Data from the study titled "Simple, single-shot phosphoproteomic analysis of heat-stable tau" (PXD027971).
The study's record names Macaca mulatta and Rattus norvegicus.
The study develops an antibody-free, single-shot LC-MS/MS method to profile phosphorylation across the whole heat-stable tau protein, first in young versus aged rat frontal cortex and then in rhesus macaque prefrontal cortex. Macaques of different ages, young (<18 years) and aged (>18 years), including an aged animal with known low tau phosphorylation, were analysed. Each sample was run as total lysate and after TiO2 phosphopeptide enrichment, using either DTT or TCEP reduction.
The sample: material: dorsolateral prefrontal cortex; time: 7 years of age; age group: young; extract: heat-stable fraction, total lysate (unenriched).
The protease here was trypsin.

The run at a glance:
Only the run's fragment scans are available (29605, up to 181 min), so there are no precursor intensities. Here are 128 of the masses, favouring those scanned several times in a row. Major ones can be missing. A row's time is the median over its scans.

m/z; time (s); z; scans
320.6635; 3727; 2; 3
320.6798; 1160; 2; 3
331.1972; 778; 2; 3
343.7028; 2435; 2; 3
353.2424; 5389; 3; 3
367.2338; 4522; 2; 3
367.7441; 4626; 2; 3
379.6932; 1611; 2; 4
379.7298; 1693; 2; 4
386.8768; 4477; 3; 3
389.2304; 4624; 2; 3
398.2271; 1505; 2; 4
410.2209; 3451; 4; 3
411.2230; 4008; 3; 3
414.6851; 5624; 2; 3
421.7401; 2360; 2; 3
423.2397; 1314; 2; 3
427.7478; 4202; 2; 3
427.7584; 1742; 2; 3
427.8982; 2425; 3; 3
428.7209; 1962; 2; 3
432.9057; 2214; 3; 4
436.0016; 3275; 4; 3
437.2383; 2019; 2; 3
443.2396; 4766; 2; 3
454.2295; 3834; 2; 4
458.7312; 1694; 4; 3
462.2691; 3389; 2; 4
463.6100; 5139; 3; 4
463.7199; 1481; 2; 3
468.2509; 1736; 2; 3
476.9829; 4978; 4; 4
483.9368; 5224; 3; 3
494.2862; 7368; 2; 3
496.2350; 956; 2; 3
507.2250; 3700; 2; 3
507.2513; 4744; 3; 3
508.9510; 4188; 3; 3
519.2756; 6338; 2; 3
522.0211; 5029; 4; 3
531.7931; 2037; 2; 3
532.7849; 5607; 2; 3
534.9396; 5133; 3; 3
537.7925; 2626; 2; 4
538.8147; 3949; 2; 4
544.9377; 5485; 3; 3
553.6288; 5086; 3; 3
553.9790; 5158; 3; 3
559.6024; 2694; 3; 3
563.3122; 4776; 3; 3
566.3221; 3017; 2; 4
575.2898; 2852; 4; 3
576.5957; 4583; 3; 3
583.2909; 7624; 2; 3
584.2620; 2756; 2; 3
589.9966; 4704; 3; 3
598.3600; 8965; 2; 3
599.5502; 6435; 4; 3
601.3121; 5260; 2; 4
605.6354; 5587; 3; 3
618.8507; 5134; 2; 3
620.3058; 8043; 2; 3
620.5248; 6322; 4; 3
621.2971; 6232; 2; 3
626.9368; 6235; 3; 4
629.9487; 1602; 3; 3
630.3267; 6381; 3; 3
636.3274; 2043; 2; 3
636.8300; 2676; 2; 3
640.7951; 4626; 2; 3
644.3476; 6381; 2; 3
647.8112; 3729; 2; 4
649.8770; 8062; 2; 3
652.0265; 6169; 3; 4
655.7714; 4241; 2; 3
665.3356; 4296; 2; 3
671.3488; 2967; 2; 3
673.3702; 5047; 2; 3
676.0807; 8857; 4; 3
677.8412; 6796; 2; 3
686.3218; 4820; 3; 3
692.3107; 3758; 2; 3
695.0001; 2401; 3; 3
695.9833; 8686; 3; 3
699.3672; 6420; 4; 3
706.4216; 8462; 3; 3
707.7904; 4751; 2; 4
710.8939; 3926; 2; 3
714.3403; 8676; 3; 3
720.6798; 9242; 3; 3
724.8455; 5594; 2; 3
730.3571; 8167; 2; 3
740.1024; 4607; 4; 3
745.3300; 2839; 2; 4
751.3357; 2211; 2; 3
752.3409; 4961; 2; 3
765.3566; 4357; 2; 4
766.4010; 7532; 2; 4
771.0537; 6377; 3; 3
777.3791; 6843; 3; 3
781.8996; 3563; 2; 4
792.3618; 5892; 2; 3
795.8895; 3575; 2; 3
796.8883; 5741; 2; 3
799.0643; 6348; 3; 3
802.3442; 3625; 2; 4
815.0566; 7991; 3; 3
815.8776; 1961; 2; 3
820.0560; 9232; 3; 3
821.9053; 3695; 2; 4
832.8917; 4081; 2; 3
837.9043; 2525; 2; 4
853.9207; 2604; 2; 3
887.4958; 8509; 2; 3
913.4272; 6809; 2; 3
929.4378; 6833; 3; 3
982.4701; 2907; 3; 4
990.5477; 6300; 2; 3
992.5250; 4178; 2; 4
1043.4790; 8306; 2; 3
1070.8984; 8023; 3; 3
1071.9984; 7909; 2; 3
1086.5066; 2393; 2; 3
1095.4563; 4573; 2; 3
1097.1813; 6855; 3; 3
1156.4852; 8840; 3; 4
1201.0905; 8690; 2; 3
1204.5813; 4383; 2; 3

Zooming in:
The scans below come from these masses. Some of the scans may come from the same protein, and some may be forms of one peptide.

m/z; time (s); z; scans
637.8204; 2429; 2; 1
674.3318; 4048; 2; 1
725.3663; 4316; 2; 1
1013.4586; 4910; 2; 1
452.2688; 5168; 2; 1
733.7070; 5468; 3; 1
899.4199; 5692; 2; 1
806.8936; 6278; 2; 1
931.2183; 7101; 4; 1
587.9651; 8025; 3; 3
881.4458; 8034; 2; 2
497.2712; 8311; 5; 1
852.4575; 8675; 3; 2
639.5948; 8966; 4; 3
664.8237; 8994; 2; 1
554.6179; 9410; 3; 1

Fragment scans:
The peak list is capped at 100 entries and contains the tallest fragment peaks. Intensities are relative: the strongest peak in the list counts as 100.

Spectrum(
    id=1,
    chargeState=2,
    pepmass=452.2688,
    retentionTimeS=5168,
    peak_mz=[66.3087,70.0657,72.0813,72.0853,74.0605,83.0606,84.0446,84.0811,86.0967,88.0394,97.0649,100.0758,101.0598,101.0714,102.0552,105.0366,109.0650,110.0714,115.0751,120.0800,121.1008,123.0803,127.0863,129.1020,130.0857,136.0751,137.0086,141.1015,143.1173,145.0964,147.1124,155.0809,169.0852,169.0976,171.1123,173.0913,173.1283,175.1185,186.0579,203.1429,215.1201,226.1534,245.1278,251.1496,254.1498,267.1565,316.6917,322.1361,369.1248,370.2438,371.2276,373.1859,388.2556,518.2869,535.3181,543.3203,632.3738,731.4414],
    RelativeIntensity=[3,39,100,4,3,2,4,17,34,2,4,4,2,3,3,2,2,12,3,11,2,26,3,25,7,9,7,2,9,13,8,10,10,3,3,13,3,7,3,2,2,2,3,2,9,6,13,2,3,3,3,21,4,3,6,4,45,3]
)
Peak annotations:
ion	m/z
y1	147.1124
y3	388.2556
y4	535.3181
y5	632.3738
y5²⁺	316.6917
y6	731.4414
b2	173.0913
y1-H2O	129.1020
y1-NH3	130.0857
y3-H2O	370.2438
y3-NH3	371.2276
b2-H2O	155.0809
b3-H2O	254.1498
a2	145.0964
int. PF	245.1278
int. PFQ	373.1859
P immonium	70.0657
V immonium	72.0813
T immonium	74.0605
Q-NH3 immonium	84.0446
K-NH3 immonium	84.0811
L/I immonium	86.0967
Q immonium	101.0714
F immonium	120.0800
Likeliest peptide: ATVPFQLK
Posterior probability: 99%

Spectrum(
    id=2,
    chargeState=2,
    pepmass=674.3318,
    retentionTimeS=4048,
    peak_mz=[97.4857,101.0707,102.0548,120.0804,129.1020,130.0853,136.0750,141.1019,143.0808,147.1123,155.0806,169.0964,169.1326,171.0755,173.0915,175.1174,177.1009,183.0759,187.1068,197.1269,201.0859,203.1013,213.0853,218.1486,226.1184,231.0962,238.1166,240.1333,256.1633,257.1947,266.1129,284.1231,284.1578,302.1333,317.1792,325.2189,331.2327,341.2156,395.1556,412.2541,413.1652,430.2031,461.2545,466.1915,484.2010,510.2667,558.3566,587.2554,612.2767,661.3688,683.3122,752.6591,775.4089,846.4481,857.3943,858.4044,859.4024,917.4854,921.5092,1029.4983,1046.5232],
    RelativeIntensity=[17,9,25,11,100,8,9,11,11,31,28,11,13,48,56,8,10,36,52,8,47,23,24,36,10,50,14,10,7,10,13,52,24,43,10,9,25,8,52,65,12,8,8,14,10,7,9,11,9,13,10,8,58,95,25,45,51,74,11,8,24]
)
Peak annotations:
ion	m/z
y1	147.1123
y2	218.1486
y3	331.2327
y5	558.3566
y6	661.3688
y7	775.4089
y8	846.4481
y9	917.4854
y10	1046.5232
b2	201.0859
b3	302.1333
y1-H2O	129.1020
y1-NH3	130.0853
y10-NH3	1029.4983
b2-H2O	183.0759
b3-H2O	284.1231
b4-H2O	413.1652
b5-H2O	484.2010
a1	102.0548
a2	173.0915
int. AA	143.0808
int. TE-CO	203.1013
int. TE-H2O	213.0853
int. TE	231.0962
int. NLL	341.2156
int. NLLA	412.2541
Likeliest peptide: EATEAANCNLLAK
Posterior probability: 99%

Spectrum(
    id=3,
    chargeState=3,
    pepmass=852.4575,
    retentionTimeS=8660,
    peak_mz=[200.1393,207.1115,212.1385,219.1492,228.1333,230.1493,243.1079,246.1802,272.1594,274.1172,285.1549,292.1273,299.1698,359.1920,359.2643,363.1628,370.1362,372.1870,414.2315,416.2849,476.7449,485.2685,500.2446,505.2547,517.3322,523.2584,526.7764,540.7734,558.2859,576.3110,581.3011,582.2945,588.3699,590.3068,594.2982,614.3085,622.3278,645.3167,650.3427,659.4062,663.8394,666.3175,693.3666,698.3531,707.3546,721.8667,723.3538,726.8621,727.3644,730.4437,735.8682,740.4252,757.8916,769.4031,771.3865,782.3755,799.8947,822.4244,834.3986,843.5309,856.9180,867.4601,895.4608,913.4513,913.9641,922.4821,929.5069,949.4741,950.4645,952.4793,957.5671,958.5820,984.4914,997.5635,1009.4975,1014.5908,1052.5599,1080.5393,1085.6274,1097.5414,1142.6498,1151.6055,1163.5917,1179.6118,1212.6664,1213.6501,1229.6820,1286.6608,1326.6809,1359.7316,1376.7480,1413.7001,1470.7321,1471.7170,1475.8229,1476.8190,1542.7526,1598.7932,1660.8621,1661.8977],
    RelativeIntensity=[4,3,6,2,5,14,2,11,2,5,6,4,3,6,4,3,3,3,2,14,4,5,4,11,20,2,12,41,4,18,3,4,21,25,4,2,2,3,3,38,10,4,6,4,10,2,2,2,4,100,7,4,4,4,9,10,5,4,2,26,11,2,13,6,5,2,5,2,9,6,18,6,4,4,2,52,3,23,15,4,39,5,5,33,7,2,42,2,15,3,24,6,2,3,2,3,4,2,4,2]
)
Peak annotations:
ion	m/z
y2	246.1802
y3	359.2643
y4	416.2849
y5	517.3322
y6	588.3699
y7	659.4062
y8	730.4437
y9	843.5309
y10	957.5671
y11	1014.5908
y12	1085.6274
y13	1142.6498
y14	1229.6820
y15	1376.7480
y16	1475.8229
b2	230.1493
b3	359.1920
b5	558.2859
b6	645.3167
b7	782.3755
b8	895.4608
b9	952.4793
b9²⁺	476.7449
b10	1009.4975
b10²⁺	505.2547
b11	1080.5393
b11²⁺	540.7734
b12	1179.6118
b12²⁺	590.3068
b13	1326.6809
b13²⁺	663.8394
b14	1413.7001
b14²⁺	707.3546
b15	1470.7321
b15²⁺	735.8682
b16²⁺	771.3865
b17	1598.7932
b17²⁺	799.8947
b18²⁺	856.9180
b19²⁺	913.4513
b21²⁺	984.4914
y11-NH3	997.5635
y15-NH3	1359.7316
b2-H2O	212.1385
b12-H2O²⁺	581.3011
b14-H2O²⁺	698.3531
b15-H2O²⁺	726.8621
a8	867.4601
a12	1151.6055
int. NI-CO	200.1393
int. NI	228.1333
int. AGN	243.1079
int. TGL	272.1594
int. FSG-H2O	274.1172
int. GNI	285.1549
int. FSG	292.1273
int. NIA	299.1698
int. FSGA	363.1628
y16 13C	1476.8190
Likeliest peptide: TKEQASHLGGAVFSGAGNIAAATGLVK
Posterior probability: 99%

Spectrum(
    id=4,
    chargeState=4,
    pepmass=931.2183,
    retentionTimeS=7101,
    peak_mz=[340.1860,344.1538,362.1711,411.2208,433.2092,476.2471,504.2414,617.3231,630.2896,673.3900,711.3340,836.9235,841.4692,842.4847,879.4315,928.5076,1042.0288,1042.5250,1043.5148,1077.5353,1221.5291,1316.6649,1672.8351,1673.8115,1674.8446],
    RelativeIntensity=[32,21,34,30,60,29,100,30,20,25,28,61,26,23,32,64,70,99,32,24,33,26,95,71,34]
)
Peak annotations:
ion	m/z
y6	673.3900
y8	841.4692
y9	928.5076
y13	1316.6649
y17	1672.8351
y17²⁺	836.9235
y21²⁺	1042.0288
y22²⁺	1077.5353
b3	362.1711
b4	433.2092
b5	504.2414
b6	617.3231
b3-H2O	344.1538
a5	476.2471
int. PEL	340.1860
int. APEL	411.2208
y21²⁺ 13C	1042.5250
Likeliest peptide: DVFAALGSPAPAAGASGQAPELAPSTADSSVSPAPAKTEK
Posterior probability: 90%

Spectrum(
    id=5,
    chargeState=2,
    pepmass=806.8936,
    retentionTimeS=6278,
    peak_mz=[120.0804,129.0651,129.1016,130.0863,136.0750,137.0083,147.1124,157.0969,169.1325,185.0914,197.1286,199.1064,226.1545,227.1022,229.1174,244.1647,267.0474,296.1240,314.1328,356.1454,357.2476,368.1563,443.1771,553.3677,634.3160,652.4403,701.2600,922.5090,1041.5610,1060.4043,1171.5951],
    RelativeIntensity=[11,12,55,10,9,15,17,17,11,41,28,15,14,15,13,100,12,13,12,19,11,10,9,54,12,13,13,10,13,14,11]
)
Peak annotations:
ion	m/z
y1	147.1124
y2	244.1647
y3	357.2476
y5	553.3677
y6	652.4403
y9	1041.5610
b2	185.0914
b3	314.1328
b4	443.1771
b6	701.2600
b9	1060.4043
y1-H2O	129.1016
y1-NH3	130.0863
y2-H2O	226.1545
b3-H2O	296.1240
a2	157.0969
int. VP-CO	169.1325
int. VP	197.1286
int. PE-CO	199.1064
int. PE	227.1022
int. EV	229.1174
int. PEE	356.1454
Likeliest peptide: SPEEEEMEVPVLPK
Posterior probability: 99%

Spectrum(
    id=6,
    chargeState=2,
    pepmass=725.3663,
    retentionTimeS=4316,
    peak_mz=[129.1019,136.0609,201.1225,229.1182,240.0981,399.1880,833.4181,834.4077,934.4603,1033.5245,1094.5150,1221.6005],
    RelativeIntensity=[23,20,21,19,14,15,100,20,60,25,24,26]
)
Peak annotations:
ion	m/z
y7	833.4181
y8	934.4603
y9	1033.5245
y11	1221.6005
b2	229.1182
b4-H2O	399.1880
a2	201.1225
Likeliest peptide: VESTVTPESTIMR
Posterior probability: 90%

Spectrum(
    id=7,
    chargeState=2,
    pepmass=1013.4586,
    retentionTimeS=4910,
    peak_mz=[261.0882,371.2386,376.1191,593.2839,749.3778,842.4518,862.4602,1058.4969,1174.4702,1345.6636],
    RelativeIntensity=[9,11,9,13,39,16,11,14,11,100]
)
Peak annotations:
ion	m/z
y6	593.2839
y8	749.3778
y9	862.4602
y15	1345.6636
b2	261.0882
b3	376.1191
Likeliest peptide: MEDASFPSGGNAIGVNSASSK
Posterior probability: 90%

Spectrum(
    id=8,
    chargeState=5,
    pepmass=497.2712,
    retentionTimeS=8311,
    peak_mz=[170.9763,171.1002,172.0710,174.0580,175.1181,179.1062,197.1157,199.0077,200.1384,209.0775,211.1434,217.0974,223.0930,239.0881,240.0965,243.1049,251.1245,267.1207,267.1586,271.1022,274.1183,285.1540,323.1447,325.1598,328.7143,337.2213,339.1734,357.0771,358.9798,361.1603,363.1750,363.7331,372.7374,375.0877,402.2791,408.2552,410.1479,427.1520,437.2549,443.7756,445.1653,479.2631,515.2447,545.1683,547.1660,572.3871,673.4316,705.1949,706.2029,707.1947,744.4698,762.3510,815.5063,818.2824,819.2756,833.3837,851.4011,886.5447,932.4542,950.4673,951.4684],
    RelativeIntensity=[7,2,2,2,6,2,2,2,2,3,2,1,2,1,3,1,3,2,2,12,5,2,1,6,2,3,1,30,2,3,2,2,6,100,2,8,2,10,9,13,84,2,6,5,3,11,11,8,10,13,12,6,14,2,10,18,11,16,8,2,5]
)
Peak annotations:
ion	m/z
y1	175.1181
y3	402.2791
y5	572.3871
y6	673.4316
y6²⁺	337.2213
y7	744.4698
y7²⁺	372.7374
y8	815.5063
y8²⁺	408.2552
y9	886.5447
y9²⁺	443.7756
b9	851.4011
b10	950.4673
y7-H2O²⁺	363.7331
b2-H2O	240.0965
b8-H2O	762.3510
b9-H2O	833.3837
b10-H2O	932.4542
int. GNI	285.1540
Likeliest peptide: EQASHLGGAVFSGAGNIAAATGLVKR
Posterior probability: 90%

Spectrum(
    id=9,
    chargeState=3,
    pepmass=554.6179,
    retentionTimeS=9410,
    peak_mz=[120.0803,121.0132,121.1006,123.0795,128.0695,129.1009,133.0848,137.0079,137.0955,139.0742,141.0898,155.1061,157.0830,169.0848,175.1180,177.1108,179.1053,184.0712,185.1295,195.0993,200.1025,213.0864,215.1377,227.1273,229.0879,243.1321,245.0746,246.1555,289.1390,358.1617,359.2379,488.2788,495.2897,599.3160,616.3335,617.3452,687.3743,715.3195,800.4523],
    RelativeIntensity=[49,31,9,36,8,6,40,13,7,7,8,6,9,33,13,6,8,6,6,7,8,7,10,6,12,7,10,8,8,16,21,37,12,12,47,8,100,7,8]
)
Peak annotations:
ion	m/z
y1	175.1180
y2	246.1555
y3	359.2379
y4	488.2788
y5	616.3335
y6	687.3743
y7	800.4523
b2	243.1321
b3	358.1617
b6	715.3195
y5-NH3	599.3160
a2	215.1377
int. AQ	200.1025
int. ED	245.0746
F immonium	120.0803
Likeliest peptide: LEDEIDFLAQELAR
Posterior probability: 99%

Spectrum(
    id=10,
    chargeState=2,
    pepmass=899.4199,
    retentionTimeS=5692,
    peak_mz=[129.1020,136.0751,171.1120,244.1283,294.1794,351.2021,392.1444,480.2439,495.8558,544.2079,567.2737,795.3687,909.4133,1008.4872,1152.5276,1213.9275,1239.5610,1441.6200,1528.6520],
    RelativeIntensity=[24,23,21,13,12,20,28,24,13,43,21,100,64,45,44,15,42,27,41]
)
Peak annotations:
ion	m/z
y2	294.1794
y3	351.2021
y4	480.2439
y5	567.2737
y7	795.3687
y8	909.4133
y9	1008.4872
y11	1152.5276
y12	1239.5610
y14	1441.6200
y15	1528.6520
b2	171.1120
y1-H2O	129.1020
int. GVS	244.1283
Likeliest peptide: IGVSSDSGSVNPMSEGFK
Posterior probability: 99%

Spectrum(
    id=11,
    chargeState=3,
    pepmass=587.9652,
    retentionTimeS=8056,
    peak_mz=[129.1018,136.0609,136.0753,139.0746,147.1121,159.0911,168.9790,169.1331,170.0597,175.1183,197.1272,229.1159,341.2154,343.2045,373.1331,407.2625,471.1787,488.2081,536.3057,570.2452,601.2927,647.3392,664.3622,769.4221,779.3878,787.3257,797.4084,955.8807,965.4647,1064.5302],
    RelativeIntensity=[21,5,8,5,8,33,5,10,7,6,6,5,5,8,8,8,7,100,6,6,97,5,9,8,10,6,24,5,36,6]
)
Peak annotations:
ion	m/z
y1	147.1121
y3	407.2625
y4	536.3057
y5	664.3622
y6	779.3878
y7	965.4647
y8	1064.5302
b4	488.2081
b5	601.2927
b7	797.4084
y1-H2O	129.1018
y5-NH3	647.3392
b4-NH3	471.1787
int. PV-CO	169.1331
int. PV	197.1272
int. DI	229.1159
int. DQE	373.1331
W immonium	159.0911
Likeliest peptide: RTDDIPVWDQEFLK
Posterior probability: 99%

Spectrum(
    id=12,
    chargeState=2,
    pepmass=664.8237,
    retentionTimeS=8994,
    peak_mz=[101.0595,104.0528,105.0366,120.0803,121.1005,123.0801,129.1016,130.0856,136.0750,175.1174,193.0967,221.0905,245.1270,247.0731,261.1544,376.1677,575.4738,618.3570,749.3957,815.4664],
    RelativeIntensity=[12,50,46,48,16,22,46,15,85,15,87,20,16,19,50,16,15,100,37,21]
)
Peak annotations:
ion	m/z
y2	261.1544
y5	618.3570
y6	749.3957
b2	221.0905
y1-H2O	129.1016
y1-NH3	130.0856
a2	193.0967
int. PF	245.1270
int. MD	247.0731
int. MPF	376.1677
M immonium	104.0528
F immonium	120.0803
Y immonium	136.0750
Likeliest peptide: GYMDLMPFINK
Posterior probability: 80%

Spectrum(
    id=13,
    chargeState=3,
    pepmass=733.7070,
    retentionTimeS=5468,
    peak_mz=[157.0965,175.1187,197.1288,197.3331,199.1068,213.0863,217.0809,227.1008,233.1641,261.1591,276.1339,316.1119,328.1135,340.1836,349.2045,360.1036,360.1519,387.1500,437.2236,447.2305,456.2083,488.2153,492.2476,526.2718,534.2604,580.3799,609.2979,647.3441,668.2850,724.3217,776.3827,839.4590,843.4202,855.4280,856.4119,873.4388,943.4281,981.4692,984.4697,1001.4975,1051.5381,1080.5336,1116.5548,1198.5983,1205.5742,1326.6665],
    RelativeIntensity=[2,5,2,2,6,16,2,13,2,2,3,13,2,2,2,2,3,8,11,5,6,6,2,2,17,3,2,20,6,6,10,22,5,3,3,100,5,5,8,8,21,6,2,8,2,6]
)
Peak annotations:
ion	m/z
y1	175.1187
y5	447.2305
y6	534.2604
y7	647.3441
y8	776.3827
y9	873.4388
y9²⁺	437.2236
y10	1001.4975
b2	157.0965
b6	580.3799
b9	839.4590
b11	1051.5381
b11²⁺	526.2718
b12	1198.5983
b13	1326.6665
y9-H2O	855.4280
y9-NH3	856.4119
y10-NH3	984.4697
y10-H2O²⁺	492.2476
int. PV	197.1288
int. PE-CO	199.1068
int. DP	213.0863
int. PE	227.1008
int. FQ	276.1339
int. DPD	328.1135
int. PEL	340.1836
int. PDF	360.1519
int. PVGSD	456.2083
int. PDFQ	488.2153
Likeliest peptide: VGVKPVGSDPDFQPELSGAGSR
Posterior probability: 99%

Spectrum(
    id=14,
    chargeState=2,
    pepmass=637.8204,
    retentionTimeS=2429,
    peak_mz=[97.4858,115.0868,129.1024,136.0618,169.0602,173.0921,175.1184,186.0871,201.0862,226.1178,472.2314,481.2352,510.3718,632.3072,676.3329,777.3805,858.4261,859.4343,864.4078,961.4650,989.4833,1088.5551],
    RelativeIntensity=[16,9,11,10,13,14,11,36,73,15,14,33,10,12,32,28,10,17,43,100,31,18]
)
Peak annotations:
ion	m/z
y1	175.1184
y7	676.3329
y8	777.3805
y9	864.4078
y10	961.4650
y10²⁺	481.2352
b2	201.0862
y10-H2O²⁺	472.2314
a2	173.0921
int. NA	186.0871
Likeliest peptide: AELPSTGTSNAAR
Posterior probability: 99%

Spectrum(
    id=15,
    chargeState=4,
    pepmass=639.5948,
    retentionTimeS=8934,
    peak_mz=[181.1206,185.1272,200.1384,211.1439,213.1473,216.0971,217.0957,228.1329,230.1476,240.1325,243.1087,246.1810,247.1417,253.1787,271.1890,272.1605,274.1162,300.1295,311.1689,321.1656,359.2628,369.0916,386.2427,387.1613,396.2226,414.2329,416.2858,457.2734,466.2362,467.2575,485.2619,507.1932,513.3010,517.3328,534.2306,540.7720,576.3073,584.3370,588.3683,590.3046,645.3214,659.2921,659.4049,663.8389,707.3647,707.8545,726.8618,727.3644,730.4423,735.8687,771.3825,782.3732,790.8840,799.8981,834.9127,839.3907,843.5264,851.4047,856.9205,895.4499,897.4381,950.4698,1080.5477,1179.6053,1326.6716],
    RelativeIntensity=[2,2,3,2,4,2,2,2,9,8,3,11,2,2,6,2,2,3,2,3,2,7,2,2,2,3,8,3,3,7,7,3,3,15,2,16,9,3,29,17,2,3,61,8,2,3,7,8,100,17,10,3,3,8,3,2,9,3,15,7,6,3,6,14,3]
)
Same neutral mass as scan 3, at another charge, but 5 min later. Shared peaks include scan 3's y2, y3, y4, y5, y6, y7, y8 and y9.
Peak annotations:
ion	m/z
y2	246.1810
y3	359.2628
y4	416.2858
y5	517.3328
y6	588.3683
y7	659.4049
y8	730.4423
y9	843.5264
b2	230.1476
b6	645.3214
b7	782.3732
b8	895.4499
b11	1080.5477
b11²⁺	540.7720
b12	1179.6053
b12²⁺	590.3046
b13	1326.6716
b13²⁺	663.8389
b14²⁺	707.3647
b15²⁺	735.8687
b16²⁺	771.3825
b17²⁺	799.8981
b18²⁺	856.9205
b15-H2O²⁺	726.8618
b15-NH3²⁺	727.3644
b17-H2O²⁺	790.8840
int. IA	185.1272
int. NI-CO	200.1384
int. SGA	216.0971
int. NI	228.1329
int. AGN	243.1087
int. VF	247.1417
int. TGL	272.1605
int. GAGN	300.1295
Likeliest peptide: TKEQASHLGGAVFSGAGNIAAATGLVK
Posterior probability: 99%

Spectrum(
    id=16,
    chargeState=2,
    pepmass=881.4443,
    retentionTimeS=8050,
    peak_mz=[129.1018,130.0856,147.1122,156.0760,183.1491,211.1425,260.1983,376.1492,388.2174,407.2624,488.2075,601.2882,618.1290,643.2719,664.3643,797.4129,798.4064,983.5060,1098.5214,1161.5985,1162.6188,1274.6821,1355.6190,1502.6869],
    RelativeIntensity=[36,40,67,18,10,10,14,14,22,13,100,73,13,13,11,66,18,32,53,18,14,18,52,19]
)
The same neutral mass as scan 11, at another charge and at about the same time. Recurring here: scan 11's b4, b5, b7, y1, y3 and y5.
Peak annotations:
ion	m/z
y1	147.1122
y2	260.1983
y3	407.2624
y5	664.3643
y9	1161.5985
y10	1274.6821
b4	488.2075
b5	601.2882
b7	797.4129
b8	983.5060
b9	1098.5214
b11	1355.6190
b12	1502.6869
y1-H2O	129.1018
y1-NH3	130.0856
int. IP-CO	183.1491
int. IP	211.1425
Likeliest peptide: RTDDIPVWDQEFLK
Posterior probability: 99%

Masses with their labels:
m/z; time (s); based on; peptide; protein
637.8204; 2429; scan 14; AELPSTGTSNAAR; MRTFB
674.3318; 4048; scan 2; EATEAANCNLLAK; AHSG
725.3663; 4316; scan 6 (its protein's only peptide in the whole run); VESTVTPESTIMR; AKAP9 (rests on one peptide)
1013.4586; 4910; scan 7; MEDASFPSGGNAIGVNSASSK; ENAH
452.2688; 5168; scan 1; ATVPFQLK; FAM117B
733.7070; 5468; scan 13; VGVKPVGSDPDFQPELSGAGSR; Txnl1
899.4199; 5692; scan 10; IGVSSDSGSVNPMSEGFK; NUP153
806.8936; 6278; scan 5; SPEEEEMEVPVLPK; NUP153
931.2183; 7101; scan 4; DVFAALGSPAPAAGASGQAPELAPSTADSSVSPAPAKTEK; NCAM1
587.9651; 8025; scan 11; RTDDIPVWDQEFLK; Skp1
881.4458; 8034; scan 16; RTDDIPVWDQEFLK; Skp1
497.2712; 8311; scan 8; EQASHLGGAVFSGAGNIAAATGLVKR; Beta-synuclein (A0A8J8Y699)
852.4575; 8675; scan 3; TKEQASHLGGAVFSGAGNIAAATGLVK; Beta-synuclein (A0A8J8Y699)
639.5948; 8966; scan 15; TKEQASHLGGAVFSGAGNIAAATGLVK; Beta-synuclein (A0A8J8Y699)
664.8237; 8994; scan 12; GYMDLMPFINK (uncertain); Txnl1, if the peptide is right
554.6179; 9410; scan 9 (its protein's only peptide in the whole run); LEDEIDFLAQELAR; NPDC1 (rests on one peptide)

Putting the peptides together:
- Scans 3, 8 and 15: 2 peptides of Beta-synuclein (EGK_17180, A0A8J8Y699). These scans cover residues 59-86 of its 134 residues.
- Scans 5 and 10: 2 peptides of Nuclear pore complex protein Nup153 (NUP153, F6V9A5). These scans cover residues 461-474 and 934-951 of its 1474 residues.